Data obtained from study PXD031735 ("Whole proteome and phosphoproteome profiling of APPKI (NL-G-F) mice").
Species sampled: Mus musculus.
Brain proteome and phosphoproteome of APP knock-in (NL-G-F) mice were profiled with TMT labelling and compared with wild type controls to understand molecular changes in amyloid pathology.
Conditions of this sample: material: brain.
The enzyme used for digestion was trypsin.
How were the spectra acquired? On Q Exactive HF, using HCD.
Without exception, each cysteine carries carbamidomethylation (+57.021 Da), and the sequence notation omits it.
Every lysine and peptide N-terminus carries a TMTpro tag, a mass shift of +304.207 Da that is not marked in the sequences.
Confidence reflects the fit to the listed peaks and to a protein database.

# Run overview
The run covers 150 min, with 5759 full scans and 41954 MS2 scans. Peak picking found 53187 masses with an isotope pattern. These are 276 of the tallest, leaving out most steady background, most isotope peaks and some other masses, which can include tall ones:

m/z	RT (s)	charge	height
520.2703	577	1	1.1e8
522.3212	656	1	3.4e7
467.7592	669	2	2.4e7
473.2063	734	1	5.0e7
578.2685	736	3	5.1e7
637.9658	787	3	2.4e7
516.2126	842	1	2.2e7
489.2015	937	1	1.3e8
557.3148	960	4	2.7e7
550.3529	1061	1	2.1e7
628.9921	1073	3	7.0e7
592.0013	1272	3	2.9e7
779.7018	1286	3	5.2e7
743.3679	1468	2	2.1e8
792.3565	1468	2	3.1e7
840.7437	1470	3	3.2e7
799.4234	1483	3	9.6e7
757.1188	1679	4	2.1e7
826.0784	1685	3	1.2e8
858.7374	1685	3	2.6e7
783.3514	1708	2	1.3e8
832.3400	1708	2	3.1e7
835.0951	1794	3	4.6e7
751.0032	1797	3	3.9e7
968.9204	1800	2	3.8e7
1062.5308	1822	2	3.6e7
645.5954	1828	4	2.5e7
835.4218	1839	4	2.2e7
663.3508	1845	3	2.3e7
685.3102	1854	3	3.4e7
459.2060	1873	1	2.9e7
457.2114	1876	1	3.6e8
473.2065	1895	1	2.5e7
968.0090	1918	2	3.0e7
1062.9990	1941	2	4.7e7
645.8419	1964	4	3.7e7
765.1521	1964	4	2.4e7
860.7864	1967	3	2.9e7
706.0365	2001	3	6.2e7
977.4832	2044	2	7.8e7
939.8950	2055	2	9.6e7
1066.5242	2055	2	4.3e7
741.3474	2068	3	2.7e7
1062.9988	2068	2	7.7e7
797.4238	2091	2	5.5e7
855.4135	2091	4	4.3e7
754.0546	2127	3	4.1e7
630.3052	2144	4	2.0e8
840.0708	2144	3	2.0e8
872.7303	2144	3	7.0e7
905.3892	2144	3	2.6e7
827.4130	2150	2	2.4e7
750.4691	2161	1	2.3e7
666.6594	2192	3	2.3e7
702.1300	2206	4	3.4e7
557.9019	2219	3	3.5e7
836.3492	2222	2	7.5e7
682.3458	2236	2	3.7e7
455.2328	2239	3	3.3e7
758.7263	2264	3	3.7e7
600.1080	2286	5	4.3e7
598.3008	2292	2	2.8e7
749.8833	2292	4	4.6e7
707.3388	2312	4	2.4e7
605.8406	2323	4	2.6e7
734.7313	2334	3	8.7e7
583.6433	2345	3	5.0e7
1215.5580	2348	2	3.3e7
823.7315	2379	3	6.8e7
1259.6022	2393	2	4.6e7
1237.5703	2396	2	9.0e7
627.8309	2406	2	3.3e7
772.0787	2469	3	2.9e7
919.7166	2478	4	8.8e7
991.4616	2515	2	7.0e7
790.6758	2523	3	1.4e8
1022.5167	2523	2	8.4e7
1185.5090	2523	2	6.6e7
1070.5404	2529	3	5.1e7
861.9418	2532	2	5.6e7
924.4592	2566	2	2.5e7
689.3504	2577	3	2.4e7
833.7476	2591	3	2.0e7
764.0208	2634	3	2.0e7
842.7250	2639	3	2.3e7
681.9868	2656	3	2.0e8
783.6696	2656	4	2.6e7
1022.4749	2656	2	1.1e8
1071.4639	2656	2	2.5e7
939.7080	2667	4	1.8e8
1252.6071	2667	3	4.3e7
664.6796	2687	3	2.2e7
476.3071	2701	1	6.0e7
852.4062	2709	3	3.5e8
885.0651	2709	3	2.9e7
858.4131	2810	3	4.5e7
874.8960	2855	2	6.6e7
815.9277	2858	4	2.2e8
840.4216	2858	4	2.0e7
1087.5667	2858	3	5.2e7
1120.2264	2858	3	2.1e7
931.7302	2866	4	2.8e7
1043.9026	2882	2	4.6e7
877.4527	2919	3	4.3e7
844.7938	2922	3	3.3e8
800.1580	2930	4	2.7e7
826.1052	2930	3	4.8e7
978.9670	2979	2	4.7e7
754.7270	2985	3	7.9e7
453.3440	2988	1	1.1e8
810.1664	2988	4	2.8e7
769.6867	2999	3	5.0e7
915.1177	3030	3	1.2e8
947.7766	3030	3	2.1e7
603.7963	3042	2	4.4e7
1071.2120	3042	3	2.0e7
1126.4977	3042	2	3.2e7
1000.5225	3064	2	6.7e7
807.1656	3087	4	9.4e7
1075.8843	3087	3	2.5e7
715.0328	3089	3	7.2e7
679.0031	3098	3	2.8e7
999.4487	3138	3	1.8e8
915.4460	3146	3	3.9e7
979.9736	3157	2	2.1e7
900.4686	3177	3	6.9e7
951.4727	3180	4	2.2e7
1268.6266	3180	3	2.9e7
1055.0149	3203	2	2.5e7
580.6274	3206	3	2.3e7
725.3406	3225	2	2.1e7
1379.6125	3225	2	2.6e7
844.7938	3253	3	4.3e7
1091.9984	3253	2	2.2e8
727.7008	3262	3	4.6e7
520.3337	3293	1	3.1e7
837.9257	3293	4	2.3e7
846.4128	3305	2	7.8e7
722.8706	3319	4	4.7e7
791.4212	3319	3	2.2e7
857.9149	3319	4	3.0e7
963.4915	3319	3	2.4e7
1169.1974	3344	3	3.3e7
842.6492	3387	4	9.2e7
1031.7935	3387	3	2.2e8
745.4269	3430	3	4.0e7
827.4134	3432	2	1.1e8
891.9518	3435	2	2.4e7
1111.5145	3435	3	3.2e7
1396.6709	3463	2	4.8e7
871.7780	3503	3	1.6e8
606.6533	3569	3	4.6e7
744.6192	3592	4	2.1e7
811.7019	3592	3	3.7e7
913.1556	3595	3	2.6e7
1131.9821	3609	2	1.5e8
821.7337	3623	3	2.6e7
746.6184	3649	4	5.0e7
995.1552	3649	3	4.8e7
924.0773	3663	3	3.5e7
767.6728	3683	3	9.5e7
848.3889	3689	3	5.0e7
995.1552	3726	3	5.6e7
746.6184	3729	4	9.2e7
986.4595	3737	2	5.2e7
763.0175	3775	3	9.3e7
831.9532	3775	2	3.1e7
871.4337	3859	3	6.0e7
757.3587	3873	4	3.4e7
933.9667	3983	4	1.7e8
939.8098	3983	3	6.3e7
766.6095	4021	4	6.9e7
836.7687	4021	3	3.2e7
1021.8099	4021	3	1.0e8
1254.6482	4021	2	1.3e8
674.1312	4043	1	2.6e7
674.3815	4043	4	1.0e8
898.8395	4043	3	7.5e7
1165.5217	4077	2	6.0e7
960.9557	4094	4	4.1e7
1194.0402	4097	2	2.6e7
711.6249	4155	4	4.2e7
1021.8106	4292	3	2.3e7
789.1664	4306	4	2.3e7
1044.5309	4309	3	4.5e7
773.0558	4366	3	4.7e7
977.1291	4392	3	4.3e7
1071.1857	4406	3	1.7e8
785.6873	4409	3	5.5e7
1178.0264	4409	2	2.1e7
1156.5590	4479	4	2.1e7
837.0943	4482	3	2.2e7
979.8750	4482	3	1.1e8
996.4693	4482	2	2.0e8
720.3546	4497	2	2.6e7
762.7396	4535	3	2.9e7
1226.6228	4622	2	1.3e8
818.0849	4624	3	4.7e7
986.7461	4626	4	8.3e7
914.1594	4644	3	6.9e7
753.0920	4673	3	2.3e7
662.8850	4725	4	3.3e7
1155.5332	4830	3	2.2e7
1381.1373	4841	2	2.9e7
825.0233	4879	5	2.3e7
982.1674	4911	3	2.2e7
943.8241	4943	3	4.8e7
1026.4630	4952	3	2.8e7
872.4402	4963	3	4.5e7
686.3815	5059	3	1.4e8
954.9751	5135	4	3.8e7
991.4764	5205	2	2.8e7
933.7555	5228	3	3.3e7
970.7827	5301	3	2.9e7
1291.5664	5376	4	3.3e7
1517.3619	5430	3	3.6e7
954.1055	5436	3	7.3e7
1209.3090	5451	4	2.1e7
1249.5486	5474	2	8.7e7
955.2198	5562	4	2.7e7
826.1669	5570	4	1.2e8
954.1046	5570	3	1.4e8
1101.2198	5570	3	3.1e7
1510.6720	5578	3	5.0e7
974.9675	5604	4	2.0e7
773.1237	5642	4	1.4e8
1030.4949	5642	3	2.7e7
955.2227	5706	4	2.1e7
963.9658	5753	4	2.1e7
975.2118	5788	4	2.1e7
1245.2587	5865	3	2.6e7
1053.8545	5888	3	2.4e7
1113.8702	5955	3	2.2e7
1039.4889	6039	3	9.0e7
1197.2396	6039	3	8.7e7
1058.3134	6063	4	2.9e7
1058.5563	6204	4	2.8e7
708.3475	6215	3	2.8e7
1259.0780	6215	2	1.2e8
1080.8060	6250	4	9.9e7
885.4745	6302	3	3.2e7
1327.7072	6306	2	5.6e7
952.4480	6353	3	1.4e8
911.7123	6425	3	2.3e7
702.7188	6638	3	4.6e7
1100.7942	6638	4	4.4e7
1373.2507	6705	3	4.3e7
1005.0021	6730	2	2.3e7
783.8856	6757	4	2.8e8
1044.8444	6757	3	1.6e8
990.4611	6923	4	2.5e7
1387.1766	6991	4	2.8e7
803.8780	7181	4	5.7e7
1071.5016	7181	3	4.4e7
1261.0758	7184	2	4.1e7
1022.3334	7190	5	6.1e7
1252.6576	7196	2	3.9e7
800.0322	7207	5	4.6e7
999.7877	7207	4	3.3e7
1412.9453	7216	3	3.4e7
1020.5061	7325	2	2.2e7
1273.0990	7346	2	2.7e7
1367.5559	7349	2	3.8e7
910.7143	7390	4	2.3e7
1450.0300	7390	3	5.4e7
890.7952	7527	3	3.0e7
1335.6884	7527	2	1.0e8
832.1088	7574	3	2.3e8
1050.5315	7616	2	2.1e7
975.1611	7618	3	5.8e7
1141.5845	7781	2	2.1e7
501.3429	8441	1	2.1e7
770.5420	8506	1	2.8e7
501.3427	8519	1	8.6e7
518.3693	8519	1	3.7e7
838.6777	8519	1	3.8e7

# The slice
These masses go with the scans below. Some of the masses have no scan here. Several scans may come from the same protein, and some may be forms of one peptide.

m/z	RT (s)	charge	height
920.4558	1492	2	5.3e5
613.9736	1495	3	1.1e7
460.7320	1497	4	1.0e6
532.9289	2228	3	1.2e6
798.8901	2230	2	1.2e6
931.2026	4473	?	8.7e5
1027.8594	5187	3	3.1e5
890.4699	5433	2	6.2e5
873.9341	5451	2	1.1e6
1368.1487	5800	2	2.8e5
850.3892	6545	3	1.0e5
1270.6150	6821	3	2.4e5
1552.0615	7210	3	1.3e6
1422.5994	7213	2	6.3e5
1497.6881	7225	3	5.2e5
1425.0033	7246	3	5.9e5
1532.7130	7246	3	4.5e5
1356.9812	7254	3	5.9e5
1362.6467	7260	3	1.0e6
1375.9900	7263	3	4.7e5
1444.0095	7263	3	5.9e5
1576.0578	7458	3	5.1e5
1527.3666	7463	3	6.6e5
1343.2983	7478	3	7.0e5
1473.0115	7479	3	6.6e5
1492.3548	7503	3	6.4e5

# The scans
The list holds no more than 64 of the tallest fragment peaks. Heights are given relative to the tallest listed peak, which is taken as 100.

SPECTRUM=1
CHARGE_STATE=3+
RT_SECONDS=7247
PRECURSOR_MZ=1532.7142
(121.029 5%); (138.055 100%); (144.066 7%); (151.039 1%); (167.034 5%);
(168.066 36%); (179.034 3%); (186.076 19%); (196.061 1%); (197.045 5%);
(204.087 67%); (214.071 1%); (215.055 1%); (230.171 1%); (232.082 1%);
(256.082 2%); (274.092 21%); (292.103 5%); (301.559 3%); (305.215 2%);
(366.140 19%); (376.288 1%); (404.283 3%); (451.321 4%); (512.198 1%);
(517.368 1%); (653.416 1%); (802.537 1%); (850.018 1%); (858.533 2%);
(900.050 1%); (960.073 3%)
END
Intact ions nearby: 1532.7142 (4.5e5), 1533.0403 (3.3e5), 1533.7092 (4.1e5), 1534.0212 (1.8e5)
Explained peaks: y1 +K at 451.321, y3 +TT at 653.416, b1 +V at 404.283, b2 +L at 517.368, b5 +TLA at 802.537, a1 at 376.288, ox HexNAc fragment at 138.055, ox HexNAc fragment at 144.066, ox HexNAc-2H2O at 168.066, ox HexNAc-H2O at 186.076, ox HexNAc at 204.087, ox HexHexNAc at 366.140, Y0++ at 858.533, Y1++ at 960.073, whole tag at 305.215
Possible identities: {"VLTLANFTTK carrying about 2880 Da of N-glycan of unsettled composition": 0.90}

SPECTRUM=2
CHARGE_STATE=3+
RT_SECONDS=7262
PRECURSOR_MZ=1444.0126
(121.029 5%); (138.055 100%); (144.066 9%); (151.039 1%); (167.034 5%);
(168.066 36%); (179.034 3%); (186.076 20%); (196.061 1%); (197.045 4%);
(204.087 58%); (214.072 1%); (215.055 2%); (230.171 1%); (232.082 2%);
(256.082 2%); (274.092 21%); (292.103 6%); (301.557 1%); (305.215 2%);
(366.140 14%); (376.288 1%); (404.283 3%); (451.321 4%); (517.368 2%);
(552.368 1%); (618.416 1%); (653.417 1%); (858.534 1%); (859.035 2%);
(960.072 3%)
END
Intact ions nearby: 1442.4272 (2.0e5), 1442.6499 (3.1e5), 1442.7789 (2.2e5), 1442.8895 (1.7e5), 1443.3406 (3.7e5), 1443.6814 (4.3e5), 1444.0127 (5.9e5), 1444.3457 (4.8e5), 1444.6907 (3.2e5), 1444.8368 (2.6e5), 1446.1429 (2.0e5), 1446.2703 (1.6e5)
Explained peaks: y1 +K at 451.321, y2 +T at 552.368, y3 +T at 653.417, b1 +V at 404.283, b2 +L at 517.368, b3 +T at 618.416, a1 at 376.288, ox HexNAc fragment at 138.055, ox HexNAc fragment at 144.066, ox HexNAc-2H2O at 168.066, ox HexNAc-H2O at 186.076, ox HexNAc at 204.087, ox NeuAc-H2O at 274.092, ox NeuAc at 292.103, ox HexHexNAc at 366.140, Y0++ at 858.534, Y1++ at 960.072, whole tag at 305.215, Y0++ iso1 at 859.035
Possible identities: {"VLTLANFTTK with an N-glycan of about 2612 Da, composition not settled, taking the precursor as the M+2 isotope peak": 0.90}

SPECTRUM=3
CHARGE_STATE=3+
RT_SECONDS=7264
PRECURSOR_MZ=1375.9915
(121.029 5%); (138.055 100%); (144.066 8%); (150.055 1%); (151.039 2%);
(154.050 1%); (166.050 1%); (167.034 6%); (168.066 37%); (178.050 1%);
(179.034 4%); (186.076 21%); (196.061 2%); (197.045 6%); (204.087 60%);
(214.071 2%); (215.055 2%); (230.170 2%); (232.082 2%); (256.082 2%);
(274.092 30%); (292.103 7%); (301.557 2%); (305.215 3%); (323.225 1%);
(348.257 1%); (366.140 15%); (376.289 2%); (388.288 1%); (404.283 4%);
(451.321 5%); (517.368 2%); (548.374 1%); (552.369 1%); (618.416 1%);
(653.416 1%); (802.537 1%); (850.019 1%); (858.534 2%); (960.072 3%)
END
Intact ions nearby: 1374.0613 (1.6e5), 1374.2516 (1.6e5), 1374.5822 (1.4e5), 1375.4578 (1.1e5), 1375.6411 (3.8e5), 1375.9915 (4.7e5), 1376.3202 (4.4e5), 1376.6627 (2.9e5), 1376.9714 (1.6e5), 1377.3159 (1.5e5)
Explained peaks: y1 +K at 451.321, y2 +T at 552.369, y3 +T at 653.416, b1 +V at 404.283, b2 +L at 517.368, b3 +T at 618.416, b5 +LA at 802.537, a1 at 376.289, ox HexNAc fragment at 138.055, ox HexNAc fragment at 144.066, ox HexNAc-2H2O at 168.066, ox HexNAc-H2O at 186.076, ox HexNAc at 204.087, ox NeuAc-H2O at 274.092, ox NeuAc at 292.103, ox HexHexNAc at 366.140, Y0++ at 858.534, Y1++ at 960.072, whole tag at 305.215
Possible identities: {"VLTLANFTTK plus an N-glycan near 2409 Da; its composition is open, taking the precursor as the M+1 isotope peak": 0.90}

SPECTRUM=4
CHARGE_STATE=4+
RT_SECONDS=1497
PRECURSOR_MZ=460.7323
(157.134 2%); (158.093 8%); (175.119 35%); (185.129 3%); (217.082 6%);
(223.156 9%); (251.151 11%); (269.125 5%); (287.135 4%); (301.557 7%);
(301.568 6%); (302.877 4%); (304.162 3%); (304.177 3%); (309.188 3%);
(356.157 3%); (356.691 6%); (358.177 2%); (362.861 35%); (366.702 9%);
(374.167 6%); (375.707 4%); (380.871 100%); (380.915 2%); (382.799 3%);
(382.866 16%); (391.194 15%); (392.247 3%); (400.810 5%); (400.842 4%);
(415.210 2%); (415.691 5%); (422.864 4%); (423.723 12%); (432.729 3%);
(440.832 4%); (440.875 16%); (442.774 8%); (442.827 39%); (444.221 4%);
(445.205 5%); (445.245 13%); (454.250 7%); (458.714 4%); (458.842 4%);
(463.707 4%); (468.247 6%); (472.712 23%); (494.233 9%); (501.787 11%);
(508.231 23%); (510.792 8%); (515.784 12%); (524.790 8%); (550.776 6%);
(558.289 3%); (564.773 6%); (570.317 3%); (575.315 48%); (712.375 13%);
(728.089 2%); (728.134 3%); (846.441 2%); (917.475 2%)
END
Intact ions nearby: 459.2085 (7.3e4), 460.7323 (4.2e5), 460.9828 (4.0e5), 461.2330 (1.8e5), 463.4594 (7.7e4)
Explained peaks: y1 +R at 175.119, y2 +E at 304.162, y3 +S at 391.194, y5 +LA at 575.315, y6 +H at 712.375, y6++ at 356.691, b1 +S at 392.247, b3++ +RS(ph) at 358.177, b4++ +D at 415.691, b5++ +N at 472.712, b6++ +A at 508.231, b7++ +L at 564.773, y1-NH3 at 158.093, y2-NH3 at 287.135, y3-NH3 at 374.167, y4-H2O at 444.221, y4-NH3 at 445.205, y5-NH3 at 558.289, b3-H3PO4++ at 309.188, b4-H3PO4++ at 366.702, b5-H3PO4 at 846.441, b5-H3PO4++ at 423.723, b5-H2O++ at 463.707, b6-H3PO4 at 917.475, b7-H3PO4++ at 515.784
Possible identities: {"SRS(ph)DNALHLASER": 0.90, "S(ph)RSDNALHLASER": 0.10}
The fragments leave the site open.

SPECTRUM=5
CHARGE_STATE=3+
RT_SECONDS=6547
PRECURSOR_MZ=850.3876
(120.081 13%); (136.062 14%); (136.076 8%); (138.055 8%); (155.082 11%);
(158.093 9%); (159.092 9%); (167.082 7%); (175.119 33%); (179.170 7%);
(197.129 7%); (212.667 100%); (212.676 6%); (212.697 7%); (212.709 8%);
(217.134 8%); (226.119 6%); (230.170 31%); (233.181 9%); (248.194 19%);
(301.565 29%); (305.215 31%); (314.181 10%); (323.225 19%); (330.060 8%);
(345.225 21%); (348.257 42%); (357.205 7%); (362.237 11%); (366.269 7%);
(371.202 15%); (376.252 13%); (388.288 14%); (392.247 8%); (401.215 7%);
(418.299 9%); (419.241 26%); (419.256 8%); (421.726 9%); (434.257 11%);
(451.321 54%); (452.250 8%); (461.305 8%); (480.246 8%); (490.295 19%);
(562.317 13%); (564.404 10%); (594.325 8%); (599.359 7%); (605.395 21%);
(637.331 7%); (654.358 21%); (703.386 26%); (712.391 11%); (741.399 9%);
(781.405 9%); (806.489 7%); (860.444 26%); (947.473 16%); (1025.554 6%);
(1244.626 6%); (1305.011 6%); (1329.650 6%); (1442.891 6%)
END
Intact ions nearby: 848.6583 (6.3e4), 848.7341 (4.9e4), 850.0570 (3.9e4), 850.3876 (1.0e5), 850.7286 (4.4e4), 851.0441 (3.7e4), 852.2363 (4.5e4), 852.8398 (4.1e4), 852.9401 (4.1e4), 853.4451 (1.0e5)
Explained peaks: y1 +R at 175.119, y3 +PF at 419.241, b1 +G at 362.237, b2 +Q at 490.295, b3++ +H at 314.181, b4 +N at 741.399, b4++ at 371.202, b5++ +T at 421.726, y1-NH3 at 158.093, y7-H3PO4 at 860.444, y8-H3PO4 at 947.473, a3 at 599.359, imm F at 120.081, whole tag at 305.215
Possible identities: {"GQHNTLS(ph)PFHSPFQS(ph)PFR picked at isotope +1": 0.40, "GQHNTLS(ph)PFHS(ph)PFQSPFR picked at isotope +1": 0.25, "GQHNTLSPFHS(ph)PFQS(ph)PFR picked at isotope +1": 0.10, "anything else": 0.25}
The fragments leave the site open.

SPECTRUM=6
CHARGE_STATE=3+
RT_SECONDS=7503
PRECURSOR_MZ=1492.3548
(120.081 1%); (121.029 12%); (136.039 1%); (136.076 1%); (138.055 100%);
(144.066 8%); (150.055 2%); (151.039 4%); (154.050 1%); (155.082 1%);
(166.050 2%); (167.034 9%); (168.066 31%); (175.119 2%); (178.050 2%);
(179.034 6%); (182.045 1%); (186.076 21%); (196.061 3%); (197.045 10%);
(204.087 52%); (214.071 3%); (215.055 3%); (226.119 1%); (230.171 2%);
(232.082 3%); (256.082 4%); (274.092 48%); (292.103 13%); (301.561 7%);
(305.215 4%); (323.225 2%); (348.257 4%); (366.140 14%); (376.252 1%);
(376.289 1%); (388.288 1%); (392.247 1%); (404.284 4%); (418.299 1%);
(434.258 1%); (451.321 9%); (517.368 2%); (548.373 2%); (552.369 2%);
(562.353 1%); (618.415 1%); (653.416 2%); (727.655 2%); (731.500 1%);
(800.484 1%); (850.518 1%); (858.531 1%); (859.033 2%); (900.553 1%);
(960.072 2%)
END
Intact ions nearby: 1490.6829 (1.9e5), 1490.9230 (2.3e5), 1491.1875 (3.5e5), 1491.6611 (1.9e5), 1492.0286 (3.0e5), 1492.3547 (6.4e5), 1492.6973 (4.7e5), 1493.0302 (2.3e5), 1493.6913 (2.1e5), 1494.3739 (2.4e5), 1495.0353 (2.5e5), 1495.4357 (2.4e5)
Explained peaks: y1 +K at 451.321, y2 +T at 552.369, y3 +T at 653.416, y4 +F at 800.484, b1 +V at 404.284, b2 +L at 517.368, b3 +T at 618.415, b4 +L at 731.500, a1 at 376.289, ox HexNAc fragment at 138.055, ox HexNAc fragment at 144.066, ox HexNAc-2H2O at 168.066, ox HexNAc-H2O at 186.076, ox HexNAc at 204.087, ox NeuAc-H2O at 274.092, ox NeuAc at 292.103, ox HexHexNAc at 366.140, Y0++ at 858.531, Y1++ at 960.072, imm F at 120.081, whole tag at 305.215, Y0++ iso1 at 859.033
Possible identities: {"VLTLANFTTK, glycosylated (about 2758 Da of glycan, composition uncertain), taking the precursor as the M+1 isotope peak": 0.90}

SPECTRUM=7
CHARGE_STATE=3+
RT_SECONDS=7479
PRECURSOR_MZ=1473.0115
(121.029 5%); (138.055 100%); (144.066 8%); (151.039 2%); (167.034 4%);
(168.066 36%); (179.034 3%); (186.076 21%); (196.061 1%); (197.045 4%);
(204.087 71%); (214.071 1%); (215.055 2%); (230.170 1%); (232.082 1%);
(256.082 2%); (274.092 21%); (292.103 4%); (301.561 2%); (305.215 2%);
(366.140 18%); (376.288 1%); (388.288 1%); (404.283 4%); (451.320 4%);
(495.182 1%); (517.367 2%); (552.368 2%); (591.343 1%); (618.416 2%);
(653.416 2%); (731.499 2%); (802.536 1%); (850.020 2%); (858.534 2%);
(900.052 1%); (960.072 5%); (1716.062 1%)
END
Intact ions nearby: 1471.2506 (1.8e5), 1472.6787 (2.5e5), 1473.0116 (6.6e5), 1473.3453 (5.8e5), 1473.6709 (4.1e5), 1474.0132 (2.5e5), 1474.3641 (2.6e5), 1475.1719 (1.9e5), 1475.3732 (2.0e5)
Explained peaks: y1 +K at 451.320, y2 +T at 552.368, y3 +T at 653.416, b1 +V at 404.283, b2 +L at 517.367, b3 +T at 618.416, b4 +L at 731.499, b5 +A at 802.536, y8-H2O++ at 591.343, a1 at 376.288, ox HexNAc fragment at 138.055, ox HexNAc fragment at 144.066, ox HexNAc-2H2O at 168.066, ox HexNAc-H2O at 186.076, ox HexNAc at 204.087, ox NeuAc-H2O at 274.092, ox NeuAc at 292.103, ox HexHexNAc at 366.140, Y0++ at 858.534, Y1++ at 960.072, Y0 at 1716.062, whole tag at 305.215
Possible identities: {"VLTLAN(HexNAc5Hex5NeuAc3)FTTK picked at isotope +2": 0.90}

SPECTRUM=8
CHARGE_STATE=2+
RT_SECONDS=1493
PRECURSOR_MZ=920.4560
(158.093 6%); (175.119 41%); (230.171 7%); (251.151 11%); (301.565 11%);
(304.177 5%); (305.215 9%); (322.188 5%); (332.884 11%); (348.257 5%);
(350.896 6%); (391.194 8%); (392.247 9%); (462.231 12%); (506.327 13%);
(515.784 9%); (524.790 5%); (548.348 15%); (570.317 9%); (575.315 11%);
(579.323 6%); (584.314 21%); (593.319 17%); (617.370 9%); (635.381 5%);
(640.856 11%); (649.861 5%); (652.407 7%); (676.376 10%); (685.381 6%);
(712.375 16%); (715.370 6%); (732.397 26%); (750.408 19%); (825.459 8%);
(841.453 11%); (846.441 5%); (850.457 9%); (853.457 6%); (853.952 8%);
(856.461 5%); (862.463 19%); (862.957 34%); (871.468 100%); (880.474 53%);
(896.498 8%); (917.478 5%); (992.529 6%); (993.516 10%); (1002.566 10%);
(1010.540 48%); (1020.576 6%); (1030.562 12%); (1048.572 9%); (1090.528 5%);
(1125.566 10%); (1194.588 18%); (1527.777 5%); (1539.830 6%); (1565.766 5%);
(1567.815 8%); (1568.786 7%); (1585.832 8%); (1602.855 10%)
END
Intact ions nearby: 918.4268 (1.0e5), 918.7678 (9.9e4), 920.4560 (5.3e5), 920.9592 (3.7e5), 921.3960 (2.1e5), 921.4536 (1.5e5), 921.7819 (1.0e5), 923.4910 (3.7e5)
The same neutral mass as scan 4, at another charge and at about the same time. Shared peaks include scan 4's b1, y1, y3, y5 and y6.
Explained peaks: y1 +R at 175.119, y3 +SE at 391.194, y4 +A at 462.231, y5 +L at 575.315, y6 +H at 712.375, y7 +L at 825.459, y8 +A at 896.498, y9 +N at 1010.540, y10 +D at 1125.566, b1 +S at 392.247, b2 +R at 548.348, y1-NH3 at 158.093, y9-H2O at 992.529, y9-NH3 at 993.516, y11-H3PO4 at 1194.588, b3-H3PO4 at 617.370, b4-H3PO4 at 732.397, b5-H3PO4 at 846.441, b6-H3PO4 at 917.478, b7-H3PO4 at 1030.562, b7-H3PO4++ at 515.784, b8-H3PO4++ at 584.314, b9-H3PO4++ at 640.856, b10-H3PO4++ at 676.376, b12-H3PO4 at 1567.815, precursor-H3PO4++ at 871.468, int LH at 251.151, int ALH at 322.188, whole tag at 305.215
Possible identities: {"SRS(ph)DNALHLASER": 0.99}

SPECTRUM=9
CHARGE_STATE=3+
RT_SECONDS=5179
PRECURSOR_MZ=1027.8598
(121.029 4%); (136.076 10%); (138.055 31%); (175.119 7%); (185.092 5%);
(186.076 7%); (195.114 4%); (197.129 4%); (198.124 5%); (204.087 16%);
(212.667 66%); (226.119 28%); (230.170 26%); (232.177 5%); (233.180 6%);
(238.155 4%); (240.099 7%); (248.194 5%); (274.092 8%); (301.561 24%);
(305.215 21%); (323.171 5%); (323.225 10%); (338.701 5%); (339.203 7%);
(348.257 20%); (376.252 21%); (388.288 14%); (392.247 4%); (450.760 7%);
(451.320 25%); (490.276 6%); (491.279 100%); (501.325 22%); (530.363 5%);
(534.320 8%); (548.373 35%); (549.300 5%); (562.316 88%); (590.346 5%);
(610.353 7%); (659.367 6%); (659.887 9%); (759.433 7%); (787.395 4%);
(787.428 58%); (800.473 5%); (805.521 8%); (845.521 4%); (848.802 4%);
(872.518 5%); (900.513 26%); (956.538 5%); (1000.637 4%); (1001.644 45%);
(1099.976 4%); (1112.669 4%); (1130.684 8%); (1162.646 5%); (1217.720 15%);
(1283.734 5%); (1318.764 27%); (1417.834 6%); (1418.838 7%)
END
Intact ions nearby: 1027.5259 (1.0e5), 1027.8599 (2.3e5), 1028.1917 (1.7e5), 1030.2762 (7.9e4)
Explained peaks: y1 +K at 451.320, y2 +P at 548.373, y4 +TR at 805.521, y6 +PV at 1001.644, y6++ at 501.325, y7 +E at 1130.684, y8 +S at 1217.720, y9 +T at 1318.764, y9++ at 659.887, y10 +V at 1417.834, b1 +A at 376.252, b2 +D at 491.279, b3 +A at 562.316, b4 +P at 659.367, b5 +Q at 787.428, b6 +I at 900.513, y2-H2O at 530.363, y7-H2O at 1112.669, y12-H3PO4++ at 800.473, a1 at 348.257, a3 at 534.320, a5 at 759.433, a6 at 872.518, int PV at 197.129, int PQ-CO at 198.124, int PQ at 226.119, int PQI at 339.203, whole tag at 305.215, y10 iso1 at 1418.838
Possible identities: {"ADAPQIQS(ph)STS(ph)LVTSEPVTRPK picked at isotope +1": 0.65, "ADAPQIQS(ph)S(ph)TSLVTSEPVTRPK picked at isotope +1": 0.10, "ADAPQIQSS(ph)TS(ph)LVTSEPVTRPK picked at isotope +1": 0.05, "ADAPQIQSST(ph)S(ph)LVTSEPVTRPK picked at isotope +1": 0.05}
The fragments leave the site open.

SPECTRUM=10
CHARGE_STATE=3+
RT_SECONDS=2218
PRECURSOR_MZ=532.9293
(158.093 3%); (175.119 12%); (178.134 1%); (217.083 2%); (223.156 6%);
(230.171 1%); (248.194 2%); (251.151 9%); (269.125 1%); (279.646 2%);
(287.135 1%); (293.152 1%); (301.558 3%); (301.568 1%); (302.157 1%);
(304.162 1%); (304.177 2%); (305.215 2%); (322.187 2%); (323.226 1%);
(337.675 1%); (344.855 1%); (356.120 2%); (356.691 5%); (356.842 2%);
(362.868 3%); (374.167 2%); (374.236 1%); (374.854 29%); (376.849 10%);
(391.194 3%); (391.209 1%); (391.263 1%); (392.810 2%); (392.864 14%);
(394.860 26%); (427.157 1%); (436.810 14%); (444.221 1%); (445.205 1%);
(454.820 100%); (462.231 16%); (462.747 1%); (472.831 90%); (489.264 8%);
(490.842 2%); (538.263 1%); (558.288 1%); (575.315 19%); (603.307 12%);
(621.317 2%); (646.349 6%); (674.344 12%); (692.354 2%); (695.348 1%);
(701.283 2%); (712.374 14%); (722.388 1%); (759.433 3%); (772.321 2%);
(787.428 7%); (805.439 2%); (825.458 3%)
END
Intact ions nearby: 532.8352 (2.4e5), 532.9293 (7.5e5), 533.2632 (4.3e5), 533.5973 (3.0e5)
Against scan 8, the neutral mass is about 243.13 Da lighter. Recurring here: that scan's y1, y3, y4, y5, y6 and y7.
Explained peaks: y1 +R at 175.119, y2 +E at 304.162, y3 +S at 391.194, y4 +A at 462.231, y5 +L at 575.315, y6 +H at 712.374, y6++ at 356.691, y7 +L at 825.458, b3 +S(ph)DN at 701.283, b4 +A at 772.321, y1-NH3 at 158.093, y2-NH3 at 287.135, y3-NH3 at 374.167, y4-NH3 at 445.205, y5-NH3 at 558.288, y5-NH3++ at 279.646, y6-NH3 at 695.348, b2-H3PO4 at 489.264, b3-H3PO4 at 603.307, b4-H3PO4 at 674.344, b5-H3PO4 at 787.428, b6-H3PO4++ at 462.747, a1 at 444.221, int ALH at 322.187, whole tag at 305.215
Possible identities: {"S(ph)DNALHLASER": 0.99}

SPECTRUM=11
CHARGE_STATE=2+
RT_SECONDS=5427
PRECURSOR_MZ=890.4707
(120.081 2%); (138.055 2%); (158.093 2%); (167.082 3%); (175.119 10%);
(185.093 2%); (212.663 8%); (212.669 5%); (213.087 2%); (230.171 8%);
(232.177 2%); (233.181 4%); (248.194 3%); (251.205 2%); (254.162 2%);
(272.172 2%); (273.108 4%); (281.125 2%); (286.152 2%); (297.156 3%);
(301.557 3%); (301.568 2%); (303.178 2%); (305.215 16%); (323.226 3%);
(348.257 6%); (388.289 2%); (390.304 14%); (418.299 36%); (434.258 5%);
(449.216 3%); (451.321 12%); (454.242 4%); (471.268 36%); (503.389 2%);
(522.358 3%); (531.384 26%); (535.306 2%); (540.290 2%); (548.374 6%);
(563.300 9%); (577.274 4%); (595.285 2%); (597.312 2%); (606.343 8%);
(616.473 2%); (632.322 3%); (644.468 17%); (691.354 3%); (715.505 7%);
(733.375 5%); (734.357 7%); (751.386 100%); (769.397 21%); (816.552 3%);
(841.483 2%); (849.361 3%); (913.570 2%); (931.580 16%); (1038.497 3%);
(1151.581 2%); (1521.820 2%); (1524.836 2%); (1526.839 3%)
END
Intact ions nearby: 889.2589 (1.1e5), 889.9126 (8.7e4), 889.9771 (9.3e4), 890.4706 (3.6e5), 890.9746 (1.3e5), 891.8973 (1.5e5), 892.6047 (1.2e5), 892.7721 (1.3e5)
Explained peaks: y1 +R at 175.119, y2 +Q at 303.178, y4 +PA at 471.268, y8 at 849.361, b1 +L at 418.299, b2 +L at 531.384, b3 +L at 644.468, b4 +A at 715.505, b5 +T at 816.552, b6 +D at 931.580, y1-NH3 at 158.093, y2-NH3 at 286.152, y4-NH3 at 454.242, y5-H3PO4 at 540.290, y6-H3PO4 at 597.312, y8-H3PO4 at 751.386, y11-H3PO4 at 1038.497, y12-H3PO4 at 1151.581, b6-H2O at 913.570, a1 at 390.304, a2 at 503.389, a3 at 616.473, precursor-H3PO4++ at 841.483, int DP-CO at 185.093, int DP at 213.087, int PAQ at 297.156, whole tag at 305.215
Possible identities: {"LLLATDPGGS(ph)PAQR": 0.99}

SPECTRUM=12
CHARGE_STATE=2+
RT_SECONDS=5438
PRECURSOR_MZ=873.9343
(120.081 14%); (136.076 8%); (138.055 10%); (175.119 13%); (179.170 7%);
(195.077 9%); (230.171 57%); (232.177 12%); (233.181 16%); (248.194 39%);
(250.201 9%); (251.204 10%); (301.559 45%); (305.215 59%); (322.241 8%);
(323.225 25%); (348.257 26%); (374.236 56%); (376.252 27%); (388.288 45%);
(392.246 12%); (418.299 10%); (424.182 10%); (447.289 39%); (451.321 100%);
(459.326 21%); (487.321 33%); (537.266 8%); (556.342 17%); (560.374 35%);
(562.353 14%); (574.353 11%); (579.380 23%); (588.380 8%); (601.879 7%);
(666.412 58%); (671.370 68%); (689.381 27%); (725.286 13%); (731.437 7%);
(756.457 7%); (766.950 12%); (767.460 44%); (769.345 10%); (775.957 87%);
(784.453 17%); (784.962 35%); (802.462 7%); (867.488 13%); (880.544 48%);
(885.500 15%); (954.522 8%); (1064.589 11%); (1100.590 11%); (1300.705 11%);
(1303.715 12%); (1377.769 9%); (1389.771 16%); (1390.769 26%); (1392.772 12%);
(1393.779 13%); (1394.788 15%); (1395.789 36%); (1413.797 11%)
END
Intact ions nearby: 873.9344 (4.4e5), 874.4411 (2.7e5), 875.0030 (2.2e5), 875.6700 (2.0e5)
Explained peaks: y1 +K at 451.321, y2 +Q at 579.380, y3 +S at 666.412, y4 +T at 767.460, y5 +L at 880.544, y2-NH3 at 562.353, y7-H3PO4 at 1064.589, b2-H3PO4 at 487.321, b4-H3PO4 at 769.345, whole tag at 305.215
Possible identities: {"S(ph)LS(ph)DLTSQK": 0.80, "S(ph)LSDLT(ph)SQK": 0.15}
The fragments leave the site open.

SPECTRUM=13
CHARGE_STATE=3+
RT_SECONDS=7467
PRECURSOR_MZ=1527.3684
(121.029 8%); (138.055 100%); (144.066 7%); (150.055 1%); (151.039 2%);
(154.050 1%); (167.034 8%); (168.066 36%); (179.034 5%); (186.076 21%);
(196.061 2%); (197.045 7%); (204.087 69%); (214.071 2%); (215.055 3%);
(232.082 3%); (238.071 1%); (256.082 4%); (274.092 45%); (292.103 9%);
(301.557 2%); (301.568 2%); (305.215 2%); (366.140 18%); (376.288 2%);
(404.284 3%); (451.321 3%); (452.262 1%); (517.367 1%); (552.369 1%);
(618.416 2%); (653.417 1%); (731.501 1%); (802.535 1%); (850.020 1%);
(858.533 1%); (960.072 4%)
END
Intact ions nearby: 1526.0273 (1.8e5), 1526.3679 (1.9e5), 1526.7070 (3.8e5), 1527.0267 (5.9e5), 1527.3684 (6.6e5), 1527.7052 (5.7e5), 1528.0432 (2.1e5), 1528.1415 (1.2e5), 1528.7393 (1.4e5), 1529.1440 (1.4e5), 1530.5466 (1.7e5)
Explained peaks: y1 +K at 451.321, y2 +T at 552.369, y3 +T at 653.417, b1 +V at 404.284, b2 +L at 517.367, b3 +T at 618.416, b4 +L at 731.501, b5 +A at 802.535, a1 at 376.288, ox HexNAc fragment at 138.055, ox HexNAc fragment at 144.066, ox HexNAc-2H2O at 168.066, ox HexNAc-H2O at 186.076, ox HexNAc at 204.087, ox HexHexNAc at 366.140, Y0++ at 858.533, Y1++ at 960.072, whole tag at 305.215
Possible identities: {"VLTLANFTTK, glycosylated (about 2864 Da of glycan, composition uncertain)": 0.90}

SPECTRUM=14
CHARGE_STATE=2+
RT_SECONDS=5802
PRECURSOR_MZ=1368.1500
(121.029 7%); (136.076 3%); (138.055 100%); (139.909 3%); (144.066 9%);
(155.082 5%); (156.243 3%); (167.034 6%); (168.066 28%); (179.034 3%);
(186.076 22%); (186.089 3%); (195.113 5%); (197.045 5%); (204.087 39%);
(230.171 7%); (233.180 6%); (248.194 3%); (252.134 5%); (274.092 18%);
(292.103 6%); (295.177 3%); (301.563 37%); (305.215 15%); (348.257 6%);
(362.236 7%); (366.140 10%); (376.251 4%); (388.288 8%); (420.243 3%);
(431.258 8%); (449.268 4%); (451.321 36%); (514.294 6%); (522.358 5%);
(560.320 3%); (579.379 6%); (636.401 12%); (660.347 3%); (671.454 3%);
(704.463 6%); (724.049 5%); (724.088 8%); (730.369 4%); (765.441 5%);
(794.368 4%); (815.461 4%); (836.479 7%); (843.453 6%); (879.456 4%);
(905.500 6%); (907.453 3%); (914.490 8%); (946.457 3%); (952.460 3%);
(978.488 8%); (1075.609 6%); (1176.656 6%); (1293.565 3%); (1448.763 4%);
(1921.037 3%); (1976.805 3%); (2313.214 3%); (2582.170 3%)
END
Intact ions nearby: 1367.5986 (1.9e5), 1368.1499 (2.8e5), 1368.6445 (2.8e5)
Explained peaks: y1 +K at 451.321, y2 +A at 522.358, y3 +G at 579.379, y4 +G at 636.401, y5 +E at 765.441, y6 +A at 836.479, b1 +G at 362.236, b2 +S at 449.268, y7-H3PO4 at 905.500, y9-H3PO4 at 1075.609, y10-H3PO4 at 1176.656, y13-H3PO4 at 1448.763, b2-H2O at 431.258, b5-H3PO4 at 794.368, b6-H3PO4 at 907.453, b7-H3PO4 at 978.488, int GGA at 186.089, whole tag at 305.215
Possible identities: {"GSM(ox)ES(ph)LALSNATGLS(ph)AEGGAK": 0.75, "GS(ph)M(ox)ESLALSNATGLS(ph)AEGGAK": 0.20}
The fragments leave the site open.

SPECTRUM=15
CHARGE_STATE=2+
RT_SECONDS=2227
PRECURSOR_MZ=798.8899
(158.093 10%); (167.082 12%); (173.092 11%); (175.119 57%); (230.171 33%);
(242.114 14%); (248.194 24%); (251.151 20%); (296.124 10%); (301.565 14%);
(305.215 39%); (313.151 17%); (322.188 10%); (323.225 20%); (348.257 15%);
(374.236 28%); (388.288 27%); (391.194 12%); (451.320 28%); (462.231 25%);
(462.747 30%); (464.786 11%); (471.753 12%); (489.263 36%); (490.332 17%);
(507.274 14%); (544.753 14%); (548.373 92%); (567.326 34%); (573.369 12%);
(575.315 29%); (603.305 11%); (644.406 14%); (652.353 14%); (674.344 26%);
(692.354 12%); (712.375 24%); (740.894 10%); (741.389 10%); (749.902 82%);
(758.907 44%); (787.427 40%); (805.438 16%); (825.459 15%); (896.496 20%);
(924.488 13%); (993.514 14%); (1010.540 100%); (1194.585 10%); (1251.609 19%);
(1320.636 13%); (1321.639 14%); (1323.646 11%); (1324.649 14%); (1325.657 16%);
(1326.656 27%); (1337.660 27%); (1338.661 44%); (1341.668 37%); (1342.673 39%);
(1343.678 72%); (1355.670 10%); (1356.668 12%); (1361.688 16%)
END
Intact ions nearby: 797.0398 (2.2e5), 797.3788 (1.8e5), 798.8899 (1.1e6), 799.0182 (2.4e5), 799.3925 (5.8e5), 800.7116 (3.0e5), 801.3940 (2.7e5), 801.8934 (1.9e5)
The same neutral mass as scan 10, at another charge and at about the same time. Recurring here: that scan's y1, y3, y4, y5, y6 and y7.
Explained peaks: y1 +R at 175.119, y3 +SE at 391.194, y4 +A at 462.231, y5 +L at 575.315, y6 +H at 712.375, y7 +L at 825.459, y8 +A at 896.496, y9 +N at 1010.540, y1-NH3 at 158.093, y9-NH3 at 993.514, b2-H3PO4 at 489.263, b3-H3PO4 at 603.305, b4-H3PO4 at 674.344, b5-H3PO4 at 787.427, b6-H3PO4 at 924.488, b6-H3PO4++ at 462.747, precursor-H3PO4++ at 749.902, int ALH at 322.188, whole tag at 305.215
Possible identities: {"S(ph)DNALHLASER": 0.99}

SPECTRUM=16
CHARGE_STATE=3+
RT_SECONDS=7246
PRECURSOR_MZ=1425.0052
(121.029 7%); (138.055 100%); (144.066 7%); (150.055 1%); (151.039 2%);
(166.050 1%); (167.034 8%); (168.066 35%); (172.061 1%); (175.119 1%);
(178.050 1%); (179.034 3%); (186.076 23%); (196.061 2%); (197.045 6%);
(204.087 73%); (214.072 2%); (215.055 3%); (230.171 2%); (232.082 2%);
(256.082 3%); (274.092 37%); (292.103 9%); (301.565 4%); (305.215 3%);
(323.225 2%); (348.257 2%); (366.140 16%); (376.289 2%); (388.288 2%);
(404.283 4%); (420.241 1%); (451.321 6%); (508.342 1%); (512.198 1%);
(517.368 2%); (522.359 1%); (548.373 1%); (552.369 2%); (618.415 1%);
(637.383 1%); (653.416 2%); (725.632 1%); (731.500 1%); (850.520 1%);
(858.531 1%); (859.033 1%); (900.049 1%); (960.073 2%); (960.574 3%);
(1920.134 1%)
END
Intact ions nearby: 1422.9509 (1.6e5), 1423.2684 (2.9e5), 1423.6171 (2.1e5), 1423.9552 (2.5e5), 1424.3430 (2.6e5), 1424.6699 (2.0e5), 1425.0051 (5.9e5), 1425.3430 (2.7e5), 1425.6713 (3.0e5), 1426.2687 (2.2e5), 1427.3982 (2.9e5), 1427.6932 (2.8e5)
Explained peaks: y1 +K at 451.321, y2 +T at 552.369, y3 +T at 653.416, b1 +V at 404.283, b2 +L at 517.368, b3 +T at 618.415, b4 +L at 731.500, a1 at 376.289, ox HexNAc fragment at 138.055, ox HexNAc fragment at 144.066, ox HexNAc-2H2O at 168.066, ox HexNAc-H2O at 186.076, ox HexNAc at 204.087, ox HexHexNAc at 366.140, Y0++ at 858.531, Y1++ at 960.073, whole tag at 305.215, Y0++ iso1 at 859.033, Y1++ iso1 at 960.574
Possible identities: {"VLTLANFTTK plus an N-glycan near 2556 Da; its composition is open, taking the precursor as the M+1 isotope peak": 0.90}

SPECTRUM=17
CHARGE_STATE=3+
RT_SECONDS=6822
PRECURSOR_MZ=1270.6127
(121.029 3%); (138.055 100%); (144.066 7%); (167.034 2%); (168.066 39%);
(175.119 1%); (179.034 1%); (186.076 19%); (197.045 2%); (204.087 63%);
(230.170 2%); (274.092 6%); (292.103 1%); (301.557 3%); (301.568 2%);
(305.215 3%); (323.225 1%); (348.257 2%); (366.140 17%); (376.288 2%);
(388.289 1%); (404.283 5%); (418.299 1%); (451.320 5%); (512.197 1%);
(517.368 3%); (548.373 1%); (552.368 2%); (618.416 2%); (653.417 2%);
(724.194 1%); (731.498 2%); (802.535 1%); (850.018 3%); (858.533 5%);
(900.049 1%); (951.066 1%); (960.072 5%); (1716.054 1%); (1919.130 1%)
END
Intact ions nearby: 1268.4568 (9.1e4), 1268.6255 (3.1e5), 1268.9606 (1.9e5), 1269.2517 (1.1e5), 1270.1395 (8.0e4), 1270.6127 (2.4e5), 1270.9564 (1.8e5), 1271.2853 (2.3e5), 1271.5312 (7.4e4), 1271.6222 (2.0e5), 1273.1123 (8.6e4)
Explained peaks: y1 +K at 451.320, y2 +T at 552.368, y3 +T at 653.417, b1 +V at 404.283, b2 +L at 517.368, b3 +T at 618.416, b4 +L at 731.498, b5 +A at 802.535, a1 at 376.288, ox HexNAc fragment at 138.055, ox HexNAc fragment at 144.066, ox HexNAc-2H2O at 168.066, ox HexNAc-H2O at 186.076, ox HexNAc at 204.087, ox HexHexNAc at 366.140, ox HexHexNAcFuc at 512.197, Y0++ at 858.533, Y1++ at 960.072, Y0 at 1716.054, Y1 at 1919.130, whole tag at 305.215
Possible identities: {"VLTLANFTTK plus an N-glycan near 2093 Da; its composition is open, taking the precursor as the M+1 isotope peak": 0.90}

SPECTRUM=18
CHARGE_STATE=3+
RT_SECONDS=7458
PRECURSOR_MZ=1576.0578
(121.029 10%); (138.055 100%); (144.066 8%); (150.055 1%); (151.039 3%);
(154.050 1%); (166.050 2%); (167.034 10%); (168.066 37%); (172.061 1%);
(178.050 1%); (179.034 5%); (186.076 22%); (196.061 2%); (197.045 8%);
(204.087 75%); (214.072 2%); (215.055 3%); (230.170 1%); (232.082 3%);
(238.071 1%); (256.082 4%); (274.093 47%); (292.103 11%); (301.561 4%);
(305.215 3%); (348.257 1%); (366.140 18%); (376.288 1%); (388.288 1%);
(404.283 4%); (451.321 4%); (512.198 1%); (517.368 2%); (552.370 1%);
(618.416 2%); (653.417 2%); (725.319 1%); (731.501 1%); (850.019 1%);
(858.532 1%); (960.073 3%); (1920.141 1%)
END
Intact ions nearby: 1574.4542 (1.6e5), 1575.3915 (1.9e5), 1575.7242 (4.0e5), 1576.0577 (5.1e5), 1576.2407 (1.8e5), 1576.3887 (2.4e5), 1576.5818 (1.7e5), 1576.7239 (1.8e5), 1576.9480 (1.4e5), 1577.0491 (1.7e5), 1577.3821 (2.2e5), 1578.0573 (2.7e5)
Explained peaks: y1 +K at 451.321, y2 +T at 552.370, y3 +T at 653.417, b1 +V at 404.283, b2 +L at 517.368, b3 +T at 618.416, b4 +L at 731.501, a1 at 376.288, ox HexNAc fragment at 138.055, ox HexNAc fragment at 144.066, ox HexNAc-2H2O at 168.066, ox HexNAc-H2O at 186.076, ox HexNAc at 204.087, ox HexHexNAc at 366.140, ox HexHexNAcFuc at 512.198, Y0++ at 858.532, Y1++ at 960.073, whole tag at 305.215
Possible identities: {"VLTLANFTTK carrying about 3010 Da of N-glycan of unsettled composition": 0.90}

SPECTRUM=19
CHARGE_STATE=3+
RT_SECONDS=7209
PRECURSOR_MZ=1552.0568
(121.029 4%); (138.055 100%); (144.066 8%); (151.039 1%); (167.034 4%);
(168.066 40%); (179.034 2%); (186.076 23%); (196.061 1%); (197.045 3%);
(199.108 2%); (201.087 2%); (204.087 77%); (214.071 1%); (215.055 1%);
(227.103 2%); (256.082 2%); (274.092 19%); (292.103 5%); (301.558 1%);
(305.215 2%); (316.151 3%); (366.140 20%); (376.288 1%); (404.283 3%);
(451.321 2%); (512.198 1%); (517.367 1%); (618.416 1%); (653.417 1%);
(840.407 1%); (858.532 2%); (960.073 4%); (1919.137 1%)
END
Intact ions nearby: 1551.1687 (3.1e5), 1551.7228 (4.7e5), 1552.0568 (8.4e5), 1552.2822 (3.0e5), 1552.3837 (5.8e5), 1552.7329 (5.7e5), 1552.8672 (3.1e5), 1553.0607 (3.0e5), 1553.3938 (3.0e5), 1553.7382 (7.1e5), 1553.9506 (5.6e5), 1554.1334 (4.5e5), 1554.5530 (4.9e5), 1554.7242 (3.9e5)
Explained peaks: y1 +K at 451.321, y3 +TT at 653.417, b1 +V at 404.283, b2 +L at 517.367, b3 +T at 618.416, a1 at 376.288, ox HexNAc fragment at 138.055, ox HexNAc fragment at 144.066, ox HexNAc-2H2O at 168.066, ox HexNAc-H2O at 186.076, ox HexNAc at 204.087, ox NeuAc-H2O at 274.092, ox NeuAc at 292.103, ox HexHexNAc at 366.140, ox HexHexNAcFuc at 512.198, Y0++ at 858.532, Y1++ at 960.073, Y1 at 1919.137, whole tag at 305.215
Possible identities: {"VLTLANFTTK with an N-glycan of about 2936 Da, composition not settled, taking the precursor as the M+2 isotope peak": 0.90}

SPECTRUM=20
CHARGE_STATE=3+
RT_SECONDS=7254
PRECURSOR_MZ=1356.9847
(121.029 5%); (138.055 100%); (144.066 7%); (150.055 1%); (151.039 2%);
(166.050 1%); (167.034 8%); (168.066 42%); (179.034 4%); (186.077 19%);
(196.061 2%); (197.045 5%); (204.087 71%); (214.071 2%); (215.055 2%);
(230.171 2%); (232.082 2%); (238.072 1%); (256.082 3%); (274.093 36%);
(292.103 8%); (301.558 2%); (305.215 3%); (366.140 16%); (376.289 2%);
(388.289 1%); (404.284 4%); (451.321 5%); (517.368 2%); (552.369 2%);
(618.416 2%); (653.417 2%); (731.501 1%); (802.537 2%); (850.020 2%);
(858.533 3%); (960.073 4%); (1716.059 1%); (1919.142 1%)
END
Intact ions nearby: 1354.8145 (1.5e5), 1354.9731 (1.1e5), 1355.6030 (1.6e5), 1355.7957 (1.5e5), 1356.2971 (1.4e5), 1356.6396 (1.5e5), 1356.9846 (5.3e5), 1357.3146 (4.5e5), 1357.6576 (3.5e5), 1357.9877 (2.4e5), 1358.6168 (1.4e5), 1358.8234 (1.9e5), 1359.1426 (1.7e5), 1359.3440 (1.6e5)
Explained peaks: y1 +K at 451.321, y2 +T at 552.369, y3 +T at 653.417, b1 +V at 404.284, b2 +L at 517.368, b3 +T at 618.416, b4 +L at 731.501, b5 +A at 802.537, a1 at 376.289, ox HexNAc fragment at 138.055, ox HexNAc fragment at 144.066, ox HexNAc-2H2O at 168.066, ox HexNAc-H2O at 186.077, ox HexNAc at 204.087, ox HexHexNAc at 366.140, Y0++ at 858.533, Y1++ at 960.073, Y0 at 1716.059, Y1 at 1919.142, whole tag at 305.215
Possible identities: {"VLTLANFTTK, glycosylated (about 2353 Da of glycan, composition uncertain)": 0.90}

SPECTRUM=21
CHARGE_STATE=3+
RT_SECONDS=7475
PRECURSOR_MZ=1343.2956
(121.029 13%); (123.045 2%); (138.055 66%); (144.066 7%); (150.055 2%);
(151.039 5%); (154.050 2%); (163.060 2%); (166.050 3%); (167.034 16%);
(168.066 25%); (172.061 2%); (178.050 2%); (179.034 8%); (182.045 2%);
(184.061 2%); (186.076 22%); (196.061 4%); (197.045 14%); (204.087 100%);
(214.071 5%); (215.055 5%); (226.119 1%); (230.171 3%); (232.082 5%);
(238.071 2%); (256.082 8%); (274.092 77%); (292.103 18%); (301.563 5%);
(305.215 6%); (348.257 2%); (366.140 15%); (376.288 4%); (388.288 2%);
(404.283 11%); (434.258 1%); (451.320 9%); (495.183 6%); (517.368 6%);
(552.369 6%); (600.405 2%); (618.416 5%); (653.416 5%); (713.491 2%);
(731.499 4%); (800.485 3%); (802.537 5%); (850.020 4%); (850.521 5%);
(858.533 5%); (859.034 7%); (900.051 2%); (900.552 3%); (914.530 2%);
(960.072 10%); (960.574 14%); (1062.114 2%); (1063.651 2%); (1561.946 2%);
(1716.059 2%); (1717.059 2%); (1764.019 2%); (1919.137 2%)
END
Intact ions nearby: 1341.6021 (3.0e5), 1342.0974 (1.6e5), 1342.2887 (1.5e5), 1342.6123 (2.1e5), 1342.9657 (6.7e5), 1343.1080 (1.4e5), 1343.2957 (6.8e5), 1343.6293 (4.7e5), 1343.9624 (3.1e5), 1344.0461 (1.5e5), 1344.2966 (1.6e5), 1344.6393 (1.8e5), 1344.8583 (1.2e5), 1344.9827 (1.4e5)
Explained peaks: y1 +K at 451.320, y2 +T at 552.369, y3 +T at 653.416, y4 +F at 800.485, y5 +N at 914.530, b1 +V at 404.283, b2 +L at 517.368, b3 +T at 618.416, b4 +L at 731.499, b5 +A at 802.537, b7 +NF at 1063.651, b3-H2O at 600.405, b4-H2O at 713.491, a1 at 376.288, ox HexNAc fragment at 138.055, ox HexNAc fragment at 144.066, ox HexNAc-2H2O at 168.066, ox HexNAc-H2O at 186.076, ox HexNAc at 204.087, ox HexHexNAc at 366.140, Y0++ at 858.533, Y1++ at 960.072, Y0 at 1716.059, Y1 at 1919.137, whole tag at 305.215, Y0++ iso1 at 859.034, Y1++ iso1 at 960.574, Y0 iso1 at 1717.059
Possible identities: {"VLTLANFTTK carrying about 2312 Da of N-glycan of unsettled composition": 0.90}

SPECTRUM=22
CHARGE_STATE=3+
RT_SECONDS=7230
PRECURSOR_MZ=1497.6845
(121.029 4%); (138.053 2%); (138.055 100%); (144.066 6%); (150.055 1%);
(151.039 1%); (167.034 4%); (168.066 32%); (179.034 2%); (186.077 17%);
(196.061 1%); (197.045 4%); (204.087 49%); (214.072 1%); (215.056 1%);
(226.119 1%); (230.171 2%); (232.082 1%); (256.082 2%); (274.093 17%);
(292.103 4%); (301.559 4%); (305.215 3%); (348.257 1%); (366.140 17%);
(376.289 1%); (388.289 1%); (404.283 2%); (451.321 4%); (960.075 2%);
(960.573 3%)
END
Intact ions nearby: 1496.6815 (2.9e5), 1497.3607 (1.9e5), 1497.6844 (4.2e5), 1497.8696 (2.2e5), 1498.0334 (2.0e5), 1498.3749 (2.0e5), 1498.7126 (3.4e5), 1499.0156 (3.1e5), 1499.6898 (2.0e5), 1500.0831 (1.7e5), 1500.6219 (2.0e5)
Explained peaks: nothing assigned
Possible identities: no confident match

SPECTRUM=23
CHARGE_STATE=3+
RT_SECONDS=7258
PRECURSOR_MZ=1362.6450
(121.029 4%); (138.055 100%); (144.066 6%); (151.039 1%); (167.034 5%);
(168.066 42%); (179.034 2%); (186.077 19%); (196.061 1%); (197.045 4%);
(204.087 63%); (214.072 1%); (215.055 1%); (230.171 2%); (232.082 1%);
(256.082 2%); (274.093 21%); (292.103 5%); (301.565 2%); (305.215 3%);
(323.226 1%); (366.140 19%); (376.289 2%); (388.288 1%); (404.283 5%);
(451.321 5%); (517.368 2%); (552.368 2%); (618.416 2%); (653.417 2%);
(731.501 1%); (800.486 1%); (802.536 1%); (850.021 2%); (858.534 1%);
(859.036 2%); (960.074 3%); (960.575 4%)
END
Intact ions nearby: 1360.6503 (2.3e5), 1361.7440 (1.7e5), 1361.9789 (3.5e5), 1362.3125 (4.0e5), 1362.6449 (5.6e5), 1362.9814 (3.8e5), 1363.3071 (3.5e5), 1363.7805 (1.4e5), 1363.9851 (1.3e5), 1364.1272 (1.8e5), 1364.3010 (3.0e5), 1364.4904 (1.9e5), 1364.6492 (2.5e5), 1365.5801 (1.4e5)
Explained peaks: y1 +K at 451.321, y2 +T at 552.368, y3 +T at 653.417, y4 +F at 800.486, b1 +V at 404.283, b2 +L at 517.368, b3 +T at 618.416, b4 +L at 731.501, b5 +A at 802.536, a1 at 376.289, ox HexNAc fragment at 138.055, ox HexNAc fragment at 144.066, ox HexNAc-2H2O at 168.066, ox HexNAc-H2O at 186.077, ox HexNAc at 204.087, ox NeuAc-H2O at 274.093, ox NeuAc at 292.103, ox HexHexNAc at 366.140, Y0++ at 858.534, Y1++ at 960.074, whole tag at 305.215, Y0++ iso1 at 859.036, Y1++ iso1 at 960.575
Possible identities: {"VLTLANFTTK with an N-glycan of about 2368 Da, composition not settled, taking the precursor as the M+2 isotope peak": 0.90}

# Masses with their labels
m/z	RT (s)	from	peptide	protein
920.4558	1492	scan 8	SRS(ph)DNALHLASER	Prickle2
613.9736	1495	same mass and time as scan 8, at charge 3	SRS(ph)DNALHLASER	Prickle2
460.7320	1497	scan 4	SRS(ph)DNALHLASER (site uncertain)	Prickle2
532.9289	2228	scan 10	S(ph)DNALHLASER	Prickle2
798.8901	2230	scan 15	S(ph)DNALHLASER	Prickle2
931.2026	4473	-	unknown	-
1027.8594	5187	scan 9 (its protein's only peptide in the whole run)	ADAPQIQS(ph)STS(ph)LVTSEPVTRPK picked at isotope +1 (site uncertain)	Fv1 (rests on one peptide)
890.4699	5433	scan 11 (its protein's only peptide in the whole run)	LLLATDPGGS(ph)PAQR	Atat1 (rests on one peptide)
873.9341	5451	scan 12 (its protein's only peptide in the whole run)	S(ph)LS(ph)DLTSQK (site uncertain)	Fv1 (rests on one peptide)
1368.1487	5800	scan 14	GSM(ox)ES(ph)LALSNATGLS(ph)AEGGAK (site uncertain)	Prickle2
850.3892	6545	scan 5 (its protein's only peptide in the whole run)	GQHNTLS(ph)PFHSPFQS(ph)PFR picked at isotope +1 (only a guess)	Unc79, if the peptide is right (rests on one peptide)
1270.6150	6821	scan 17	VLTLANFTTK, glycosylated (about 2093 Da of glycan, composition uncertain), taking the precursor as the M+1 isotope peak	Thy1
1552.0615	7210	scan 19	VLTLANFTTK, glycosylated (about 2936 Da of glycan, composition uncertain), taking the precursor as the M+2 isotope peak	Thy1
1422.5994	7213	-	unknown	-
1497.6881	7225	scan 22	unknown	-
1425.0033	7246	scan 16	VLTLANFTTK with an N-glycan of about 2556 Da, composition not settled, taking the precursor as the M+1 isotope peak	Thy1
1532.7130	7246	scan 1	VLTLANFTTK plus an N-glycan near 2880 Da; its composition is open	Thy1
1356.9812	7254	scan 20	VLTLANFTTK plus an N-glycan near 2353 Da; its composition is open	Thy1
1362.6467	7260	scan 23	VLTLANFTTK plus an N-glycan near 2368 Da; its composition is open, taking the precursor as the M+2 isotope peak	Thy1
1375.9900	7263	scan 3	VLTLANFTTK carrying about 2409 Da of N-glycan of unsettled composition, taking the precursor as the M+1 isotope peak	Thy1
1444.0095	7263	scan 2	VLTLANFTTK carrying about 2612 Da of N-glycan of unsettled composition, taking the precursor as the M+2 isotope peak	Thy1
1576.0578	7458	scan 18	VLTLANFTTK plus an N-glycan near 3010 Da; its composition is open	Thy1
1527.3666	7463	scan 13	VLTLANFTTK carrying about 2864 Da of N-glycan of unsettled composition	Thy1
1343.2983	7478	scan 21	VLTLANFTTK carrying about 2312 Da of N-glycan of unsettled composition	Thy1
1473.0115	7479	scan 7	VLTLAN(HexNAc5Hex5NeuAc3)FTTK picked at isotope +2	Thy1
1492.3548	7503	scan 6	VLTLANFTTK with an N-glycan of about 2758 Da, composition not settled, taking the precursor as the M+1 isotope peak	Thy1

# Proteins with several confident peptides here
- Scans 4, 8, 10, 14 and 15: 3 peptides of Prickle-like protein 2 (Prickle2, Q80Y24). These scans cover residues 543-563 and 694-706 of its 845 residues.
- Scans 9 and 12: 2 peptides of Friend virus susceptibility protein 1 (Fv1, P70213). These scans cover residues 222-252 of its 459 residues.